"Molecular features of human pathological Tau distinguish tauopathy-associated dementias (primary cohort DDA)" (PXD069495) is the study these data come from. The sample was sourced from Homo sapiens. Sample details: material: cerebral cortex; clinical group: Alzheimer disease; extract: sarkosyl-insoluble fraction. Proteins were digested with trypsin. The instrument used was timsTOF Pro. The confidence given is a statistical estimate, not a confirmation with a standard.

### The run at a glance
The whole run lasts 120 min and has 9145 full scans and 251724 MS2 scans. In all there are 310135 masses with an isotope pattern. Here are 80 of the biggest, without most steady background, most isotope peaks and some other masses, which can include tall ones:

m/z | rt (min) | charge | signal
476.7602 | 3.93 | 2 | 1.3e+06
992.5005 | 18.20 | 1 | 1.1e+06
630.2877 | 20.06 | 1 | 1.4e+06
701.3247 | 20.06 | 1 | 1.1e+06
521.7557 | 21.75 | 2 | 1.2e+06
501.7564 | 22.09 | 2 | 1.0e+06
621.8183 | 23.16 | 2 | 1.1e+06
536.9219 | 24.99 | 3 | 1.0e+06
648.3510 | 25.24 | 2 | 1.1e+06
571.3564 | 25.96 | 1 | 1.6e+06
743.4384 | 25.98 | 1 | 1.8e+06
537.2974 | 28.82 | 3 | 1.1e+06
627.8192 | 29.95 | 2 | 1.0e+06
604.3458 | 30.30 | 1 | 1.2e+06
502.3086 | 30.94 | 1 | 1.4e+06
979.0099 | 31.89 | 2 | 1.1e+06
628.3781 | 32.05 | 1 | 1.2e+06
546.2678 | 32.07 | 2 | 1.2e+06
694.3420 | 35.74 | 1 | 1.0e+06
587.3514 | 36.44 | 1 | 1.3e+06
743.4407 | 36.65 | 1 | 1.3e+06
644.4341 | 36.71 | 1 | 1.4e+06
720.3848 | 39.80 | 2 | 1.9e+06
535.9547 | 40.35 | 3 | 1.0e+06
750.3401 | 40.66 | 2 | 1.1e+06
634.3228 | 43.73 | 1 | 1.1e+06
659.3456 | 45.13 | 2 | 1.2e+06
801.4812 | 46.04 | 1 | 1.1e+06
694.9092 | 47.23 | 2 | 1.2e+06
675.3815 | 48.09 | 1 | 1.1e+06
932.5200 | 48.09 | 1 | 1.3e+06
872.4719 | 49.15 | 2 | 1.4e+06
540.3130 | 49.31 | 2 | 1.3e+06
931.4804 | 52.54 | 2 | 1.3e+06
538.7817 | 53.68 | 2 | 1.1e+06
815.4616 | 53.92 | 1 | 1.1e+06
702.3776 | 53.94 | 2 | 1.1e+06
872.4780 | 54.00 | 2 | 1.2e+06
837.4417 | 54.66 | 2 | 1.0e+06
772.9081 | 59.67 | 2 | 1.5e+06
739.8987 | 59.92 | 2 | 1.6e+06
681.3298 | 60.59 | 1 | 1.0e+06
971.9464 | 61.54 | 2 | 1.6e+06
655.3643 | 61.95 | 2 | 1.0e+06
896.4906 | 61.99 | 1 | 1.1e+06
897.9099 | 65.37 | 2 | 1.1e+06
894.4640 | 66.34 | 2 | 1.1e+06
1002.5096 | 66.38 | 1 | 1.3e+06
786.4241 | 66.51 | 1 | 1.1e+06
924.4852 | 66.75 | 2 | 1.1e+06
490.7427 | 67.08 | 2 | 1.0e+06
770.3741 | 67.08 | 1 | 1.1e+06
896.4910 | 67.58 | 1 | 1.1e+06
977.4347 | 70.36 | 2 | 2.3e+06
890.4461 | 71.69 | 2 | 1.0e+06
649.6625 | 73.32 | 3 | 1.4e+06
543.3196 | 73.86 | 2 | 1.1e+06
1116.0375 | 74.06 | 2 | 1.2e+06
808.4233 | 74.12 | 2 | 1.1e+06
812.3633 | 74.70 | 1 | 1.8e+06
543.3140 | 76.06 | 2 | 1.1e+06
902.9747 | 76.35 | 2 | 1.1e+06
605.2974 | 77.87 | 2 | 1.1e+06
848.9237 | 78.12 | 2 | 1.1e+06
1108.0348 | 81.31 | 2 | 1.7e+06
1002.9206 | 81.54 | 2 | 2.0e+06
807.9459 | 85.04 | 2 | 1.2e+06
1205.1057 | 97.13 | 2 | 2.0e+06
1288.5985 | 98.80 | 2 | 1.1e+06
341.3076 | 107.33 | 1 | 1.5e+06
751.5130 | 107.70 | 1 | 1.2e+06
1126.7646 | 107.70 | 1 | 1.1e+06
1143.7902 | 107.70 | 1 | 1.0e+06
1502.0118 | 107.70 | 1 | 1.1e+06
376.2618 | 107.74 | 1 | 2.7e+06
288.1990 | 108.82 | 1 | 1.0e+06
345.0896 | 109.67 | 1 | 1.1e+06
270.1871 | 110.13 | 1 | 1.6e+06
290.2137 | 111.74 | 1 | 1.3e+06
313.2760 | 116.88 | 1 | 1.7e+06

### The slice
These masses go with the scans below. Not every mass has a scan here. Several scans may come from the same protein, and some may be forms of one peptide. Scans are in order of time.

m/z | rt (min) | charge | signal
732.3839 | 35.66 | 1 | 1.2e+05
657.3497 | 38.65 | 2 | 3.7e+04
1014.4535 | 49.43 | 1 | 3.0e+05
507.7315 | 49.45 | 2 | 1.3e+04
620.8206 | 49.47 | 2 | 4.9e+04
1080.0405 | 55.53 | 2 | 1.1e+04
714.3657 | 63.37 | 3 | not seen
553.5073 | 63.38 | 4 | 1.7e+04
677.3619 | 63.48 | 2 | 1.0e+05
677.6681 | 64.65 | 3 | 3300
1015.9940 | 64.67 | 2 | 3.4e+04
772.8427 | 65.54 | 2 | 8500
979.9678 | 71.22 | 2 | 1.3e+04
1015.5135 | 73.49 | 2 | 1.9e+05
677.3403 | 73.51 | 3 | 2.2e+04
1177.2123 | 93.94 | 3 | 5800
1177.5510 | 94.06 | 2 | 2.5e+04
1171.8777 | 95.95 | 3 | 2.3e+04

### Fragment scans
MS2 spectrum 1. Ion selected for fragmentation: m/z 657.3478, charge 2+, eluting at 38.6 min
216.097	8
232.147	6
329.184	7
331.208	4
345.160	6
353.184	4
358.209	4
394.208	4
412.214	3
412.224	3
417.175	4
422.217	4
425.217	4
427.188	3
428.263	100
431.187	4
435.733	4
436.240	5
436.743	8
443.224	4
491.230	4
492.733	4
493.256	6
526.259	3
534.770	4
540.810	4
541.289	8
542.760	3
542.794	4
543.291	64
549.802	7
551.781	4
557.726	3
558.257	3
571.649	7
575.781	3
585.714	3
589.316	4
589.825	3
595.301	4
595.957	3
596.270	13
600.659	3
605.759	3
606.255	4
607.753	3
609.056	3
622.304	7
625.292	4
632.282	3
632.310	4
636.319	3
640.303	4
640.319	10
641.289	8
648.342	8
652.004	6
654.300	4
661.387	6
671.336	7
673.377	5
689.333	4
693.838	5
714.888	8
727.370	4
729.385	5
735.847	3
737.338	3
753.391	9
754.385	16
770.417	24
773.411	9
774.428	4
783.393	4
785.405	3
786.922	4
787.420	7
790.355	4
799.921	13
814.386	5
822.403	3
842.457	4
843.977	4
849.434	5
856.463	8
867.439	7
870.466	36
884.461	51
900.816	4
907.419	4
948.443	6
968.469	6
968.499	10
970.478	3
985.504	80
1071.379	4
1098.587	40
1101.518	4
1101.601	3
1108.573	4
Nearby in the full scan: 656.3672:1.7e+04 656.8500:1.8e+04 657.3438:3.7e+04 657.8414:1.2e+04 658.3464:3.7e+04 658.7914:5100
Best hit: SQITNNIDPVGR (secure)
Matched peaks:
  331.208 y3
  428.263 y4
  543.291 y5
  770.417 y7
  884.461 y8
  985.504 y9
  493.256 y9++
  1098.587 y10
  549.802 y10++
  216.097 b2
  329.184 b3
  867.439 y8-NH3
  968.469 y9-NH3
  541.289 y10-NH3++
  412.214 b4-H2O
  526.259 b5-H2O
  640.303 b6-H2O
  641.289 b6-NH3
  753.391 b7-H2O
  754.385 b7-NH3
  648.342 precursor-H2O++
  443.224 int(ITNN)

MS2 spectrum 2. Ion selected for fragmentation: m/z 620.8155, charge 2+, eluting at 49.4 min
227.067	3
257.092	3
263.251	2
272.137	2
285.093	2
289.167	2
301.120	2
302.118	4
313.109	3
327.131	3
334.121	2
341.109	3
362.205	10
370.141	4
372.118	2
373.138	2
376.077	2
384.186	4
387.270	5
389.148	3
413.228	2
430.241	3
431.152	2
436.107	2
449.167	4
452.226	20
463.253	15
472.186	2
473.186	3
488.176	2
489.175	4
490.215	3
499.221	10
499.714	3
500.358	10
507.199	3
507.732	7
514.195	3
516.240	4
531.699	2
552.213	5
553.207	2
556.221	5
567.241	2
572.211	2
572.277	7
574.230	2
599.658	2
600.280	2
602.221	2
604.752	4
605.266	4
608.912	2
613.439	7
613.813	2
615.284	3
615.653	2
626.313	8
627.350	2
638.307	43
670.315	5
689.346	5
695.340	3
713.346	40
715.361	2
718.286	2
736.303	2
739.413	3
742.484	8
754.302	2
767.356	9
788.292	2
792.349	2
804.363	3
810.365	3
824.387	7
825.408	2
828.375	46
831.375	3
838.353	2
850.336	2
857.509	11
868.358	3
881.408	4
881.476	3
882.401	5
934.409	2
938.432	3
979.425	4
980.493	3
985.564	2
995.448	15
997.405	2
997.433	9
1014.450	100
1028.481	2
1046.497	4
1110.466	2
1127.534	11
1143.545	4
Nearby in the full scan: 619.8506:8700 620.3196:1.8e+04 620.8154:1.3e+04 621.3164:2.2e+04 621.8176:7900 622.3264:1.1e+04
Best hit: IIWDSYTTNK (secure)
Matched peaks:
  362.205 y3
  463.253 y4
  626.313 y5
  713.346 y6
  828.375 y7
  1014.450 y8
  507.732 y8++
  1127.534 y9
  695.340 y6-H2O
  810.365 y7-H2O
  997.433 y8-NH3
  499.221 y8-NH3++
  389.148 int(WDS)

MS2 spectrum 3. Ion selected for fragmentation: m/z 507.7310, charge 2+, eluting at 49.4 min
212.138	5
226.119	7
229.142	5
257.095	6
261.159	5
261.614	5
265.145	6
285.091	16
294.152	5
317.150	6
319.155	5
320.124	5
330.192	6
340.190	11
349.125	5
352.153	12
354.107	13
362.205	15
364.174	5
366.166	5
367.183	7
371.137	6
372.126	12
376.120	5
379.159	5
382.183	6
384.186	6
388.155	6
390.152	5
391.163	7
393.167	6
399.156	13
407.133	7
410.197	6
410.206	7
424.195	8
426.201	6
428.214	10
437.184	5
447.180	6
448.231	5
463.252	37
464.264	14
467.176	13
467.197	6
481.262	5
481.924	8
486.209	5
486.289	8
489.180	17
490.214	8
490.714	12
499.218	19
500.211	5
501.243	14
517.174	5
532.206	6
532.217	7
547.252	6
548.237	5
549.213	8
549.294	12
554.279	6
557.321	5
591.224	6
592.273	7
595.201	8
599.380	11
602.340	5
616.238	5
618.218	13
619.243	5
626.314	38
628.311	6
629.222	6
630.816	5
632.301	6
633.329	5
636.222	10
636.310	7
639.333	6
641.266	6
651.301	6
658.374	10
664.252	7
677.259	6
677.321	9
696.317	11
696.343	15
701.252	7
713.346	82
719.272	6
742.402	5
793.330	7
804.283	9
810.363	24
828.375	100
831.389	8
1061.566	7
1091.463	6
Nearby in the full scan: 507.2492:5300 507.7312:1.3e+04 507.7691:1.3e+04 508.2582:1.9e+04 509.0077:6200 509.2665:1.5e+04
Against scan 2, the neutral mass is about 226.17 Da lighter. The two peak together, so the shorter may have broken off the longer in the ion source. Shared peaks include that scan's y3, y4, y5, y6 and y7.
Best hit: WDSYTTNK (secure)
Matched peaks:
  261.159 y2
  362.205 y3
  463.252 y4
  626.314 y5
  713.346 y6
  828.375 y7
  696.317 y6-NH3
  810.363 y7-H2O
  371.137 b3-H2O
  499.218 precursor-NH3++
  352.153 int(SYT)
  366.166 int(YTT)
  467.176 int(DSYT)

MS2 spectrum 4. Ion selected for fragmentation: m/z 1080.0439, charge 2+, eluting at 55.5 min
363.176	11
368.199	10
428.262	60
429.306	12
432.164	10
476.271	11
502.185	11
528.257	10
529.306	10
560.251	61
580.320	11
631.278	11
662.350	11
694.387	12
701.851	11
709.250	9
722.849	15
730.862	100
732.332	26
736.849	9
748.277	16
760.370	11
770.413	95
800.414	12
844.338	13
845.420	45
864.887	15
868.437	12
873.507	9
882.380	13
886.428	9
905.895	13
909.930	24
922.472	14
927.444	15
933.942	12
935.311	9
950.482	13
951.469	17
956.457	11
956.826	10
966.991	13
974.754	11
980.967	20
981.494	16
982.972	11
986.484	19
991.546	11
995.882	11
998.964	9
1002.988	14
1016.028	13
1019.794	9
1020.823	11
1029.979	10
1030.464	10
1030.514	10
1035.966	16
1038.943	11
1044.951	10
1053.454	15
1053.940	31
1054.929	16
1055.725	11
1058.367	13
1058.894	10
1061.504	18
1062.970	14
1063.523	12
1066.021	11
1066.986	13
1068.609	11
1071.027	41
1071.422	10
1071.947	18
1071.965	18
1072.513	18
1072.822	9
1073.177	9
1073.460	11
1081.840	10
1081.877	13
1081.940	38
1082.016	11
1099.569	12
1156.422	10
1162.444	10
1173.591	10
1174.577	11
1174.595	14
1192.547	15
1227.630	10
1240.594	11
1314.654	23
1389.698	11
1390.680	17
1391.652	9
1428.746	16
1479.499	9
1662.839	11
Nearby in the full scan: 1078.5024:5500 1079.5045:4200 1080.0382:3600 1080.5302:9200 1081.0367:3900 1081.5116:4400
Best hit: KAC(pam)ADATLSQITN(deam)NIDPVGR (probable)
Matched peaks:
  428.262 y4
  770.413 y7
  986.484 y9
  1099.569 y10
  1227.630 y11
  1314.654 y12
  800.414 y15++
  560.251 b5
  631.278 b6
  732.332 b7
  845.420 b8
  1173.591 b11
  1071.027 precursor-H2O++
  1174.595 b11 isotope

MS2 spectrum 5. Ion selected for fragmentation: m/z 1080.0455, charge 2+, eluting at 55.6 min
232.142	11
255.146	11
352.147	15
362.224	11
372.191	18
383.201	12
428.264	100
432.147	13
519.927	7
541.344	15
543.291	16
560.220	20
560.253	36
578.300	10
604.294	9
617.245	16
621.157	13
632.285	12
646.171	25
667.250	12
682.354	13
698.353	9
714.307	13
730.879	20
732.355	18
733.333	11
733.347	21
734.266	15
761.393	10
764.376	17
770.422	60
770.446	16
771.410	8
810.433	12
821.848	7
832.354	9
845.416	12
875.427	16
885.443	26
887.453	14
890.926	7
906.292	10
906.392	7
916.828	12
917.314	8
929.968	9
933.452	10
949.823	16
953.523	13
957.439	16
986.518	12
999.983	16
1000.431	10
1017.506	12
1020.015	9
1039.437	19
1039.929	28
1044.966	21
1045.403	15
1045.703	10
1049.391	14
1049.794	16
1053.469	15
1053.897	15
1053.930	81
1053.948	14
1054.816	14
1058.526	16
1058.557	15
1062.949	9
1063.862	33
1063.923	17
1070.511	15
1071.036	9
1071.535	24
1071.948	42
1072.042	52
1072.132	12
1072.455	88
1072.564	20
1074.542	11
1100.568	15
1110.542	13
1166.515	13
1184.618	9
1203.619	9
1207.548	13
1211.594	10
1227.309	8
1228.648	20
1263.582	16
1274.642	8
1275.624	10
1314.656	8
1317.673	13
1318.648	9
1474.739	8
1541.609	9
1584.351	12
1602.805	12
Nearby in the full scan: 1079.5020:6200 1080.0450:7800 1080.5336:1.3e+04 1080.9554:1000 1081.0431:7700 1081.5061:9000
Same precursor as scan 4 and at about the same time. Recurring here: that scan's b5, b8, y4, y7 and y12.
Best hit: KAC(pam)ADATLSQITN(deam)NIDPVGR (favoured)
Matched peaks:
  232.142 y2
  428.264 y4
  543.291 y5
  770.422 y7
  885.443 y8
  1314.656 y12
  560.253 b5
  845.416 b8
  1274.642 b12
  578.300 b11-H2O++
  1071.036 precursor-H2O++
  1071.535 precursor-NH3++
  1072.042 precursor-NH3++ isotope

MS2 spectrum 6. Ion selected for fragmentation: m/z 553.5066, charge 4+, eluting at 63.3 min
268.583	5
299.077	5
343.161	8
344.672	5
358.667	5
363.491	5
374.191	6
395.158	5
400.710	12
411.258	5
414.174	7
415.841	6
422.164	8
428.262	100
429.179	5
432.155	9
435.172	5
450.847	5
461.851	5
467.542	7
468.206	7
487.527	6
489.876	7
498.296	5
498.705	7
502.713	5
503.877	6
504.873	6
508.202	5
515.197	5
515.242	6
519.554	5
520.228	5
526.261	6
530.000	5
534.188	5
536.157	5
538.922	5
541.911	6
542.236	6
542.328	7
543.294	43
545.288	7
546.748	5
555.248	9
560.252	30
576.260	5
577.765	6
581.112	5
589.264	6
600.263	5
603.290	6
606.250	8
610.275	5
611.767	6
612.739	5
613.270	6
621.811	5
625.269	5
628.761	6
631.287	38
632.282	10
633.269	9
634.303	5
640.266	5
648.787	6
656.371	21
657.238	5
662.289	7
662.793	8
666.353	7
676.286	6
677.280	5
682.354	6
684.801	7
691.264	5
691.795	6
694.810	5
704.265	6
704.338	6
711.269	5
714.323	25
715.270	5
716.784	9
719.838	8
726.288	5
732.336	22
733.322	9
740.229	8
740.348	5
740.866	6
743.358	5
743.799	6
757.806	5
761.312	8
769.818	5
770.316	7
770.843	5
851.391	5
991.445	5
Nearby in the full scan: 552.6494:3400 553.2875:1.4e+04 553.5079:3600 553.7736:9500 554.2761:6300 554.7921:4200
Best hit: no peptide assigned

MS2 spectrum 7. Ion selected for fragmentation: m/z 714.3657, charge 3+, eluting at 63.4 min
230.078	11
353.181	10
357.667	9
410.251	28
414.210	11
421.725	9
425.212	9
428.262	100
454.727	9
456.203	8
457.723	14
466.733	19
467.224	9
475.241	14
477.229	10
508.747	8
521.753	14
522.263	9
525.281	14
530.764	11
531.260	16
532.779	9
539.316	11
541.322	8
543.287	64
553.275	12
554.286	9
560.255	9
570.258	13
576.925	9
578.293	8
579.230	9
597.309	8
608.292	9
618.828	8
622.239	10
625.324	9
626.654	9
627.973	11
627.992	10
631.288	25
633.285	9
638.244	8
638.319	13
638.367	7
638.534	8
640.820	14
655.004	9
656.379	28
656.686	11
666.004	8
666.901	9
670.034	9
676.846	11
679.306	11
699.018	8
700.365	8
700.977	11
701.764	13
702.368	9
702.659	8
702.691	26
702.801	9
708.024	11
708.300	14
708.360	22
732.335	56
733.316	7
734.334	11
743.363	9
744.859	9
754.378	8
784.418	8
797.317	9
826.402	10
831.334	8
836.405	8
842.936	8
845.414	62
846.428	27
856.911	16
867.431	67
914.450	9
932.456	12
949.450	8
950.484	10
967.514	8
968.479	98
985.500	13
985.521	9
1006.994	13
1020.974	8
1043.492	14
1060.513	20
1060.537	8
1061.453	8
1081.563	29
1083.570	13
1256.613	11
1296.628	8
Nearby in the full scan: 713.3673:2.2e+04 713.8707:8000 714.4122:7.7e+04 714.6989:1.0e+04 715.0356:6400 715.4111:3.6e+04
Best hit: KAC(pam)ADATLSQITN(-nh3)NIDPVGR (uncertain); or KAC(pam)ADATLSQITNN(-nh3)IDPVGR (outside chance)
These differ only in where the modification sits.
Matched peaks for the leading candidate:
  428.262 y4
  543.287 y5
  656.379 y6
  867.431 y8
  968.479 y9
  1081.563 y10
  1006.994 y19++
  560.255 b5
  631.288 b6
  732.335 b7
  845.414 b8
  932.456 b9
  466.733 b9++
  1060.513 b10
  530.764 b10++
  743.363 b14++
  410.251 y4-H2O
  525.281 y5-H2O
  638.367 y6-H2O
  425.212 y8-H2O++
  950.484 y9-H2O
  532.779 y10-NH3++
  357.667 b7-H2O++
  414.210 b8-H2O++
  914.450 b9-H2O
  457.723 b9-H2O++
  1043.492 b10-NH3
  521.753 b10-H2O++
  578.293 b11-H2O++
  1256.613 b12-H2O
  708.360 precursor-H2O+++

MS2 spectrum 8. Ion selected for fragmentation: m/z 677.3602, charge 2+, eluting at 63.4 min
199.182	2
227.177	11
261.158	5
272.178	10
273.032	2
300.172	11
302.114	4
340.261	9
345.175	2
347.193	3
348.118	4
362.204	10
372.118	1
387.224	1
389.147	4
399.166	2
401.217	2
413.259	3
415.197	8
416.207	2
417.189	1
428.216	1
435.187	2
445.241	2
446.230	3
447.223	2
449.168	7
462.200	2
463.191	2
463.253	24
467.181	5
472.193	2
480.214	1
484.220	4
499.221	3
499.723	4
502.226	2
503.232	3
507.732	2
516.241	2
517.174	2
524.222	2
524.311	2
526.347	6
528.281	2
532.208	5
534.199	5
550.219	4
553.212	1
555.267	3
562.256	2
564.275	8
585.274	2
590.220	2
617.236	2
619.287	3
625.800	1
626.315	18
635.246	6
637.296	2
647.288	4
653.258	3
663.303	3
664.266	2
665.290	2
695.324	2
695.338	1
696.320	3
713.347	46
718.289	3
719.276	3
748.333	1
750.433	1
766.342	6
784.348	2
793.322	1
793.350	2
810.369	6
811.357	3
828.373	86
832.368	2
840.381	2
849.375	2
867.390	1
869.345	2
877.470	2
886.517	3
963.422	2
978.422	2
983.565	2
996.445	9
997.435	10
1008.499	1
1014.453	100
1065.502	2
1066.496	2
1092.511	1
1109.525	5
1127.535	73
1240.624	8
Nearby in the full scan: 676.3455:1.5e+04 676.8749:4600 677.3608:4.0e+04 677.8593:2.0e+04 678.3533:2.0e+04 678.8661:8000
Relative to scan 2, the neutral mass is about 113.09 Da heavier. Shared peaks include that scan's y3, y4, y5, y6, y7, y8, y8++ and y9.
Best hit: LIIWDSYTTNK (secure)
Matched peaks:
  261.158 y2
  362.204 y3
  463.253 y4
  626.315 y5
  713.347 y6
  828.373 y7
  1014.453 y8
  507.732 y8++
  1127.535 y9
  564.275 y9++
  1240.624 y10
  227.177 b2
  340.261 b3
  526.347 b4
  345.175 y3-NH3
  445.241 y4-H2O
  446.230 y4-NH3
  695.338 y6-H2O
  696.320 y6-NH3
  810.369 y7-H2O
  811.357 y7-NH3
  996.445 y8-H2O
  997.435 y8-NH3
  499.221 y8-NH3++
  1109.525 y9-H2O
  555.267 y9-H2O++
  199.182 a2
  272.178 int(IW-CO)
  300.172 int(IW)
  302.114 int(WD)
  389.147 int(WDS)
  413.259 int(IIW)
  415.197 int(IWD)
  467.181 int(DSYT)
  480.214 int(YTTN)
  528.281 int(IIWD)
  499.723 y8-NH3++ isotope

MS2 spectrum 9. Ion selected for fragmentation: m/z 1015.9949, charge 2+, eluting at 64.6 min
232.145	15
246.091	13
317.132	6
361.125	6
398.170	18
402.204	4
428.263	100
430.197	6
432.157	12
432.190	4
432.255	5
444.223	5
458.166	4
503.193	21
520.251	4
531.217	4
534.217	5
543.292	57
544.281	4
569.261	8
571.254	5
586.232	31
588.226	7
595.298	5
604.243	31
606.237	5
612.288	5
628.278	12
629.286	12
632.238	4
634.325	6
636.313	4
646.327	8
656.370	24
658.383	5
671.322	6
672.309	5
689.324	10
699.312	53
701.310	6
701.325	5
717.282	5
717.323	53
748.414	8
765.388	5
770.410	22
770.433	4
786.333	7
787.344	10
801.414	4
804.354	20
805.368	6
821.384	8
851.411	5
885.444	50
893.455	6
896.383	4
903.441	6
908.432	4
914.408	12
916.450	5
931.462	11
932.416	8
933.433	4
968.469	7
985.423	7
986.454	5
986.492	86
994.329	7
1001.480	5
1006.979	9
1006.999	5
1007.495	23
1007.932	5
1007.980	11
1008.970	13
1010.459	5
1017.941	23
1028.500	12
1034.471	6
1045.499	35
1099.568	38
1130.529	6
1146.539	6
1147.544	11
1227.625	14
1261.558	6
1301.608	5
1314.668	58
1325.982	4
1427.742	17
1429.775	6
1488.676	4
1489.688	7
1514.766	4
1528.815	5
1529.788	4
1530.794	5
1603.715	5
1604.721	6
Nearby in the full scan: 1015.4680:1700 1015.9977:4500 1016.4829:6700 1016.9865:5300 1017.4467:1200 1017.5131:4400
Against scan 4, this peptide measures about 128.10 Da lighter. The peaks in common include scan 4's y4, y7, y9, y10, y11 and y12. Moved by the same mass: scan 4's b5 to 432.157 (b4 here), b7 to 604.243 (b6 here), b8 to 717.323 (b7 here), b11 to 1045.499 (b10 here).
Best hit: AC(pam)ADATLSQITN(deam)NIDPVGR (probable)
Matched peaks:
  428.263 y4
  543.292 y5
  656.370 y6
  770.410 y7
  885.444 y8
  986.492 y9
  1099.568 y10
  1227.625 y11
  1314.668 y12
  1427.742 y13
  1528.815 y14
  893.455 y17++
  246.091 b2
  317.132 b3
  432.157 b4
  503.193 b5
  604.243 b6
  717.323 b7
  804.354 b8
  932.416 b9
  1045.499 b10
  1146.539 b11
  1261.558 b12
  1488.676 b14
  1603.715 b15
  968.469 y9-H2O
  586.232 b6-H2O
  699.312 b7-H2O
  786.333 b8-H2O
  914.408 b9-H2O
  1006.979 precursor-H2O++
  1007.495 precursor-NH3++
  1489.688 b14 isotope
  1604.721 b15 isotope

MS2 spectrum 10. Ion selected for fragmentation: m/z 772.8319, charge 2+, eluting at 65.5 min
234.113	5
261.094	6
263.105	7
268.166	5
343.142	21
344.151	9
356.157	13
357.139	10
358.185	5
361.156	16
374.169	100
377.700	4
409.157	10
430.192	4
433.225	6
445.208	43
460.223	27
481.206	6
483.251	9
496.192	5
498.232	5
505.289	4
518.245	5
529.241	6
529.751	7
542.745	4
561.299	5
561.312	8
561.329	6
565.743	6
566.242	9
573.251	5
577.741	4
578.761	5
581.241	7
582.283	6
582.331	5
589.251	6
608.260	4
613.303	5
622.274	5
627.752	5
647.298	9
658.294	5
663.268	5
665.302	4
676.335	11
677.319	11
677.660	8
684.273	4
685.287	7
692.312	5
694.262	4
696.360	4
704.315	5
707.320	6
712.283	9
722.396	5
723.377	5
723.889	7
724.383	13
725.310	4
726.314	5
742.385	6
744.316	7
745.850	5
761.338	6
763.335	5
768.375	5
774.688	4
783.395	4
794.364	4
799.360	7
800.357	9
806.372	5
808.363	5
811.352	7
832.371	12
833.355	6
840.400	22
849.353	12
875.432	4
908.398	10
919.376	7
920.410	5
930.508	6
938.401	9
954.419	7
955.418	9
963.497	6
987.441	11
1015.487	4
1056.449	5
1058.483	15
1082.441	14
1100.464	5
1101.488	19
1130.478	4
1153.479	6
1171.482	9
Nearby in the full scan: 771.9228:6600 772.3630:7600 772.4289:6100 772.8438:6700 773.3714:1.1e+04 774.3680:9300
Best hit: SSWVMTC(pam)AYAPSGN (probable)
Matched peaks:
  374.169 y4
  445.208 y5
  954.419 y9
  361.156 b3
  460.223 b4
  692.312 b6
  1100.464 b9
  1171.482 b10
  356.157 y4-H2O
  357.139 y4-NH3
  343.142 b3-H2O
  573.251 b5-H2O
  919.376 b8-H2O
  1082.441 b9-H2O
  1153.479 b10-H2O
  409.157 int(C(pam)AY)
  518.245 int(WVMT)

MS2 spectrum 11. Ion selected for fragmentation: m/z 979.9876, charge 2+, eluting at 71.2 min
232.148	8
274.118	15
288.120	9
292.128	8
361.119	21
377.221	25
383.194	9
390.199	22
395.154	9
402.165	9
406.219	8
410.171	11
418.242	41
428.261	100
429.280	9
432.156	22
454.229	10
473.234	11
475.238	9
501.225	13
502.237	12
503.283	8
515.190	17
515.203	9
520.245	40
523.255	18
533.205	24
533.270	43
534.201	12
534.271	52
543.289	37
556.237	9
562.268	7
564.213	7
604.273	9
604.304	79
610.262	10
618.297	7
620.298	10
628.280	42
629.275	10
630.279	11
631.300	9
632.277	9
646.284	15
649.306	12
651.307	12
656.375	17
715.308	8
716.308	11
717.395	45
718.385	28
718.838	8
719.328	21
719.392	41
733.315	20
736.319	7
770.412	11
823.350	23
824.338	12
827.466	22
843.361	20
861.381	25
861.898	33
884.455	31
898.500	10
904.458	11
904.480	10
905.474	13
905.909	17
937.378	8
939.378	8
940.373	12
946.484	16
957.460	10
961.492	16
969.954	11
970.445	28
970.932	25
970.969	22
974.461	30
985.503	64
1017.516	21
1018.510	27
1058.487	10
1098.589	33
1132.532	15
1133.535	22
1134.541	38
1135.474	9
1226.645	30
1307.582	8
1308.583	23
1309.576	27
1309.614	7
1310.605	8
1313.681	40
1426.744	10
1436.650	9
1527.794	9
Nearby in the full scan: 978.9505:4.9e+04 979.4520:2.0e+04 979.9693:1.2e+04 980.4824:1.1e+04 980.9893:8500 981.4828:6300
Against scan 1, the neutral mass is about 645.28 Da heavier. Shared peaks include scan 1's y4, y5, y7, y8, y9 and y10. Shifted by that mass: scan 1's b2 to 861.381 (b8 here), b3 to 974.461 (b9 here).
Best hit: C(pam)ADATLSQITNNIDPVGR (secure)
Matched peaks:
  428.261 y4
  543.289 y5
  656.375 y6
  770.412 y7
  884.455 y8
  985.503 y9
  1098.589 y10
  1226.645 y11
  1313.681 y12
  1426.744 y13
  1527.794 y14
  361.119 b3
  432.156 b4
  533.205 b5
  646.284 b6
  733.315 b7
  861.381 b8
  974.461 b9
  515.190 b5-H2O
  628.280 b6-H2O
  715.308 b7-H2O
  843.361 b8-H2O
  1058.487 b10-NH3
  970.969 precursor-H2O++
  288.120 int(DAT)

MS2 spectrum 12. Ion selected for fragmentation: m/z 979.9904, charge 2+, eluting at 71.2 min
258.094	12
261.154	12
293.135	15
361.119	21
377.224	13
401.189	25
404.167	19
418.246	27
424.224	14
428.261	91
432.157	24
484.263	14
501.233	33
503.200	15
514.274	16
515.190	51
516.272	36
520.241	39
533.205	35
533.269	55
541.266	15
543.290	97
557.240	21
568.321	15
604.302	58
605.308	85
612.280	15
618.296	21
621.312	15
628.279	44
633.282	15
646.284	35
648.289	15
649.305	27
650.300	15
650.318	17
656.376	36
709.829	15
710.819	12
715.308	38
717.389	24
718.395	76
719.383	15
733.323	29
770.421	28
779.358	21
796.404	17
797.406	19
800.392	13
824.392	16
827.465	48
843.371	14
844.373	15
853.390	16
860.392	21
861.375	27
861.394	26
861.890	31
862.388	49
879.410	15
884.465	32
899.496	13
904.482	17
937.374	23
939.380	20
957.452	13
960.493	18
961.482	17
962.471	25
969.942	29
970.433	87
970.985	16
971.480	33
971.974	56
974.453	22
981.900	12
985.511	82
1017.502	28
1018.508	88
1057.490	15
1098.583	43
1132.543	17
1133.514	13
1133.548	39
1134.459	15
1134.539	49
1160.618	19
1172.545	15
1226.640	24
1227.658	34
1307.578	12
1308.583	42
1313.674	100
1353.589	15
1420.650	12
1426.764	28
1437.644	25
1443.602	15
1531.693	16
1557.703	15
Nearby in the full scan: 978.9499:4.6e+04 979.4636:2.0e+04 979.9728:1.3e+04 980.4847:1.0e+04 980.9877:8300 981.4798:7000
The same precursor as scan 11 and at about the same time. The peaks in common include that scan's y6, y7, y8, y9, y10, y11, y12 and y13.
Best hit: C(pam)ADATLSQITNNIDPVGR (secure)
Matched peaks:
  428.261 y4
  543.290 y5
  656.376 y6
  770.421 y7
  884.465 y8
  985.511 y9
  1098.583 y10
  1226.640 y11
  1313.674 y12
  1426.764 y13
  361.119 b3
  432.157 b4
  533.205 b5
  646.284 b6
  733.323 b7
  861.375 b8
  974.453 b9
  1531.693 b14
  605.308 y11-NH3++
  515.190 b5-H2O
  628.279 b6-H2O
  715.308 b7-H2O
  843.371 b8-H2O
  957.452 b9-NH3
  1057.490 b10-H2O
  1172.545 b11-NH3
  618.296 a6
  970.985 precursor-H2O++
  971.480 precursor-NH3++
  844.373 b8-H2O isotope
  971.974 precursor-NH3++ isotope

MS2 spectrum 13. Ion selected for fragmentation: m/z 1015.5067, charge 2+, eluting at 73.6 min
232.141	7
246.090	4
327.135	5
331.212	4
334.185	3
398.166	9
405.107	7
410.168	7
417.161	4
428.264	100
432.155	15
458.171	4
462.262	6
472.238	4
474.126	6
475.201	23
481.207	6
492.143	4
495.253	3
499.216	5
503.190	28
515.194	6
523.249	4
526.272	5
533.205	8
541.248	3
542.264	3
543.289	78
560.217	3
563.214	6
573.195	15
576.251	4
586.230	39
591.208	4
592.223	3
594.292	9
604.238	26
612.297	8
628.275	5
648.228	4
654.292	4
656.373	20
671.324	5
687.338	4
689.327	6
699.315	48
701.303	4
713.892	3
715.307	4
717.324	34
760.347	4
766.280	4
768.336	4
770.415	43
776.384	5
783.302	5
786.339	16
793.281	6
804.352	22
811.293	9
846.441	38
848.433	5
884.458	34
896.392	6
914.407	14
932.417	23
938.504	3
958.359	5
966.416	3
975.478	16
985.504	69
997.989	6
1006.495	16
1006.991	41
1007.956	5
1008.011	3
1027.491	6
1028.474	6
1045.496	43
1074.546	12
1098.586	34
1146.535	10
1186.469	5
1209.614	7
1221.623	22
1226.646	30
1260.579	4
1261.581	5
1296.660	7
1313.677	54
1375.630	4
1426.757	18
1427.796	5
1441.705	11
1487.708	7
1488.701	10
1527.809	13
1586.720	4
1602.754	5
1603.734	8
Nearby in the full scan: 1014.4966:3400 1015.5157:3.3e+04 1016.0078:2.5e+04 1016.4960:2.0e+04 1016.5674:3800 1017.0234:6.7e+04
Against scan 9, this peptide measures about 0.98 Da lighter. Recurring here: that scan's b8, b9, b10, b11, y4, y5, y6 and y7. Shifted by that mass: scan 9's b12 to 1260.579, b14 to 1487.708, b15 to 1602.754, y8 to 884.458, y9 to 985.504.
Best hit: AC(pam)ADATLSQITNNIDPVGR (secure)
Matched peaks:
  232.141 y2
  331.212 y3
  428.264 y4
  543.289 y5
  656.373 y6
  770.415 y7
  884.458 y8
  985.504 y9
  1098.586 y10
  1226.646 y11
  1313.677 y12
  1426.757 y13
  713.892 y13++
  1527.809 y14
  246.090 b2
  432.155 b4
  503.190 b5
  604.238 b6
  717.324 b7
  804.352 b8
  932.417 b9
  1045.496 b10
  1146.535 b11
  1260.579 b12
  1487.708 b14
  1602.754 b15
  1209.614 y11-NH3
  1296.660 y12-NH3
  848.433 y16-H2O++
  586.230 b6-H2O
  699.315 b7-H2O
  786.339 b8-H2O
  914.407 b9-H2O
  1027.491 b10-H2O
  1028.474 b10-NH3
  689.327 a7
  1006.495 precursor-H2O++
  1006.991 precursor-NH3++
  1261.581 b12 isotope
  1488.701 b14 isotope

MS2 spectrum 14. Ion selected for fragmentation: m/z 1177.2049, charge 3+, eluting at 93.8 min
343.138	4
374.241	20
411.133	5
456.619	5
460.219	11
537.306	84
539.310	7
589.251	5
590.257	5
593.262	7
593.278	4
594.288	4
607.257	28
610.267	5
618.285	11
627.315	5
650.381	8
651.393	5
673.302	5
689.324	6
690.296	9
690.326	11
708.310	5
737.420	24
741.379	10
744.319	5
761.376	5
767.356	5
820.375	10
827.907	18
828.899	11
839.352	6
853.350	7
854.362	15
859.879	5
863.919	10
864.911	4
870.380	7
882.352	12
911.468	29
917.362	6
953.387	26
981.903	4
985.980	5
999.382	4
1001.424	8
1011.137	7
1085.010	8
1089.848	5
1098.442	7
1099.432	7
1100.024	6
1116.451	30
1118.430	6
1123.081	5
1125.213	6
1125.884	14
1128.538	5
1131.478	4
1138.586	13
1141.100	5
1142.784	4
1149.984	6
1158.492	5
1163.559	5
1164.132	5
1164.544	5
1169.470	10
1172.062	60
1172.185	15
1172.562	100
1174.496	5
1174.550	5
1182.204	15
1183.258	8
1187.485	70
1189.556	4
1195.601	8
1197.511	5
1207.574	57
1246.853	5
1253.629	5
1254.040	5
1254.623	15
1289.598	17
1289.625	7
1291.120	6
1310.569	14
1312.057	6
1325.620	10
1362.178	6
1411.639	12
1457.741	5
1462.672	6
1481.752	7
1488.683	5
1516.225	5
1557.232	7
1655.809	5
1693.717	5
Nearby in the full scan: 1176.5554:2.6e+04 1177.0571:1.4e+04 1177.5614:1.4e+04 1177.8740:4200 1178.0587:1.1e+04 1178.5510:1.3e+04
Best hit: SSWVM(ox)TC(pam)AYAPSGNYVAC(pam)GGLDNIC(pam)SIYNLK (secure)
Matched peaks:
  374.241 y3
  537.306 y4
  650.381 y5
  737.420 y6
  911.468 y7
  1138.586 y9
  1253.629 y10
  627.315 y10++
  827.907 y14++
  1172.062 y21++
  1207.574 y22++
  1411.639 y25++
  460.219 b4
  607.257 b5
  708.310 b6
  882.352 b7
  953.387 b8
  1116.451 b9
  1187.485 b10
  985.980 y17-NH3++
  1163.559 y21-NH3++
  343.138 b3-H2O
  589.251 b5-H2O
  690.296 b6-H2O
  1098.442 b9-H2O
  1169.470 b10-H2O
  618.285 int(PSGNYV)
  1172.562 y21++ isotope

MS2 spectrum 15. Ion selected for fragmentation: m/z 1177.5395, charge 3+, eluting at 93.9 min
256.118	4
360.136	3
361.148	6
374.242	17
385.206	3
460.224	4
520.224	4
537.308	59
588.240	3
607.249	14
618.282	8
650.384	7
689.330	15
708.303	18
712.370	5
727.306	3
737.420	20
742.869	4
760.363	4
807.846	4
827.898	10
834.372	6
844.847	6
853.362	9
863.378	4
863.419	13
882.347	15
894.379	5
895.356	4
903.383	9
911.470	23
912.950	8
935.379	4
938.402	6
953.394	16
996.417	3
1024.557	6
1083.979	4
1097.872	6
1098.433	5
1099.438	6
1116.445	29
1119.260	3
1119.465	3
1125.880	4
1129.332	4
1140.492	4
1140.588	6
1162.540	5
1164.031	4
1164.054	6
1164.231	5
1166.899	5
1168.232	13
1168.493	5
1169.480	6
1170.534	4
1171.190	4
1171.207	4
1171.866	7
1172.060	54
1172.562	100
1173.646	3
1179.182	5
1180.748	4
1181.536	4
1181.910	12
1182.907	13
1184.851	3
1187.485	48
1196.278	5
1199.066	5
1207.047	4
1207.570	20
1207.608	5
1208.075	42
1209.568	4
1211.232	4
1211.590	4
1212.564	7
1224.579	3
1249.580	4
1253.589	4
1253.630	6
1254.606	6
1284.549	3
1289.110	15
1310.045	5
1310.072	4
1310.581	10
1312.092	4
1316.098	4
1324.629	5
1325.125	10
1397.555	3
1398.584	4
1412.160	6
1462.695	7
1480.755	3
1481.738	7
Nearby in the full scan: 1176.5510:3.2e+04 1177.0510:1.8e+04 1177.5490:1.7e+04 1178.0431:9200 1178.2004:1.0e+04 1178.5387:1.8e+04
Best hit: SSWVM(ox)TC(pam)AYAPSGNYVAC(pam)GGLDNIC(pam)SIYNLK as its M+1 isotope (favoured); or SSWVM(ox)TC(pam)AYAPSGN(deam)YVAC(pam)GGLDNIC(pam)SIYNLK (outside chance)
Either deamidation, or the instrument picked a heavier isotope.
Matched peaks for the leading candidate:
  374.242 y3
  537.308 y4
  650.384 y5
  737.420 y6
  911.470 y7
  1024.557 y8
  1253.630 y10
  712.370 y12++
  1480.755 y13
  827.898 y14++
  863.419 y15++
  912.950 y16++
  1172.060 y21++
  1207.570 y22++
  1289.110 y23++
  1324.629 y24++
  361.148 b3
  460.224 b4
  607.249 b5
  708.303 b6
  882.347 b7
  953.394 b8
  1116.445 b9
  1187.485 b10
  1284.549 b11
  1199.066 y22-NH3++
  1316.098 y24-NH3++
  935.379 b8-H2O
  1098.433 b9-H2O
  1169.480 b10-H2O
  1171.190 precursor-H2O+++
  360.136 int(AC(pam)GG)
  520.224 int(SWVM(ox))
  1099.438 b9-H2O isotope
  1172.562 y21++ isotope
  1208.075 y22++ isotope
  1325.125 y24++ isotope

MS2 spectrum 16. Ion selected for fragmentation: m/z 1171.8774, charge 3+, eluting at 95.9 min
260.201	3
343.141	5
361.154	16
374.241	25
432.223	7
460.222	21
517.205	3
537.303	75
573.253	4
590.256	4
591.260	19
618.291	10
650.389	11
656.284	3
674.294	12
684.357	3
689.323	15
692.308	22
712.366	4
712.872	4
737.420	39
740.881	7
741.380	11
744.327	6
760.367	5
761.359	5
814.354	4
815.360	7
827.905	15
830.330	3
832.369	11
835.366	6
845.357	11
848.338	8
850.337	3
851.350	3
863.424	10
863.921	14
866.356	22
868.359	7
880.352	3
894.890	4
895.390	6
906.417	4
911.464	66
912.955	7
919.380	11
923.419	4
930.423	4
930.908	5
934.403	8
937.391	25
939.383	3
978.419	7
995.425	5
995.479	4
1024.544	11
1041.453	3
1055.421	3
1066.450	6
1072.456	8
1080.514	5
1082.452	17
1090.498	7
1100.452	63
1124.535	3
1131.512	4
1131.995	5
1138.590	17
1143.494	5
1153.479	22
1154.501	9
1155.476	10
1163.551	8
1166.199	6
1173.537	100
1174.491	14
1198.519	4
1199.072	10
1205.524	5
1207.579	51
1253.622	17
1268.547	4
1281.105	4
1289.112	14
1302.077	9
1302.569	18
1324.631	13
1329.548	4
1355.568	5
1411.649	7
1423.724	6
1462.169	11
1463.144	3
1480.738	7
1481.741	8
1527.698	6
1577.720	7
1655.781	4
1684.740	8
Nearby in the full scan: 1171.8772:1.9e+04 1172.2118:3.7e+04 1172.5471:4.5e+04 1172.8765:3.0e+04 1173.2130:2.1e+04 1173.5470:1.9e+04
Compared with scan 14, this peptide measures about 15.98 Da lighter. Shared peaks include scan 14's y5, y6, y7, y9, y10, y14++, y22++ and y25++. Shifted by that mass: scan 14's b5 to 591.260, b7 to 866.356, b8 to 937.391, b9 to 1100.452.
Best hit: SSWVMTC(pam)AYAPSGNYVAC(pam)GGLDNIC(pam)SIYNLK (secure)
Matched peaks:
  260.201 y2
  374.241 y3
  537.303 y4
  650.389 y5
  737.420 y6
  911.464 y7
  1024.544 y8
  1138.590 y9
  1253.622 y10
  1423.724 y12
  712.366 y12++
  1480.738 y13
  740.881 y13++
  827.905 y14++
  863.424 y15++
  912.955 y16++
  1207.579 y22++
  1289.112 y23++
  1324.631 y24++
  1411.649 y25++
  1462.169 y26++
  1527.698 y27++
  361.154 b3
  460.222 b4
  591.260 b5
  692.308 b6
  866.356 b7
  937.391 b8
  1100.452 b9
  1268.547 b11
  1355.568 b12
  1163.551 y21-NH3++
  1199.072 y22-NH3++
  343.141 b3-H2O
  573.253 b5-H2O
  674.294 b6-H2O
  848.338 b7-H2O
  919.380 b8-H2O
  1082.452 b9-H2O
  1153.479 b10-H2O
  432.223 a4
  1072.456 a9
  1166.199 precursor-NH3+++
  517.205 int(DNIC(pam))
  618.291 int(PSGNYV)
  712.872 y12++ isotope
  741.380 y13++ isotope
  863.921 y15++ isotope
  1481.741 y13 isotope

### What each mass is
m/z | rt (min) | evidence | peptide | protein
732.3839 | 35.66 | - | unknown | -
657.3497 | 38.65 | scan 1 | SQITNNIDPVGR | GNB1
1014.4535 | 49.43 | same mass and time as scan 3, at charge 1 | WDSYTTNK | GNB1 (or a close relative)
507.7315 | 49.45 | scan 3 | WDSYTTNK | GNB1 (or a close relative)
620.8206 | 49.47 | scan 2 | IIWDSYTTNK | GNB1 (or a close relative)
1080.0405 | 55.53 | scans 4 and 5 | KAC(pam)ADATLSQITN(deam)NIDPVGR | GNB1
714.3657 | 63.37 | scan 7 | KAC(pam)ADATLSQITN(-nh3)NIDPVGR (only a guess) | GNB1, if the peptide is right
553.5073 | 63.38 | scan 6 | unknown | -
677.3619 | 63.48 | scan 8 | LIIWDSYTTNK | GNB1 (or a close relative)
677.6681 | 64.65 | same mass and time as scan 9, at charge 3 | AC(pam)ADATLSQITN(deam)NIDPVGR | GNB1
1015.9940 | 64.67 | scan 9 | AC(pam)ADATLSQITN(deam)NIDPVGR | GNB1
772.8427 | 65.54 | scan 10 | SSWVMTC(pam)AYAPSGN | GNB1 (or a close relative)
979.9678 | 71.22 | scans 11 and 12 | C(pam)ADATLSQITNNIDPVGR | GNB1
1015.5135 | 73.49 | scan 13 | AC(pam)ADATLSQITNNIDPVGR | GNB1
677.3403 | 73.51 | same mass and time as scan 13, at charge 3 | AC(pam)ADATLSQITNNIDPVGR | GNB1
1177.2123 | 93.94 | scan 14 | SSWVM(ox)TC(pam)AYAPSGNYVAC(pam)GGLDNIC(pam)SIYNLK | GNB1 (or a close relative)
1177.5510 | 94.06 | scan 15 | SSWVM(ox)TC(pam)AYAPSGNYVAC(pam)GGLDNIC(pam)SIYNLK as its M+1 isotope (uncertain) | GNB1 (or a close relative)
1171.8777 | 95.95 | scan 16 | SSWVMTC(pam)AYAPSGNYVAC(pam)GGLDNIC(pam)SIYNLK | GNB1 (or a close relative)

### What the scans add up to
- Scans 1, 2, 3, 4, 8, 9, 10, 11, 12, 13, 14, 15 and 16: 9 peptides of Guanine nucleotide-binding protein G(I)/G(S)/G(T) subunit beta-1 (GNB1, P62873). These scans cover residues 23-42, 79-89 and 97-127 of its 340 residues. 5 of the peptides could also come from a close relative. Scans 5 and 7 may belong here too.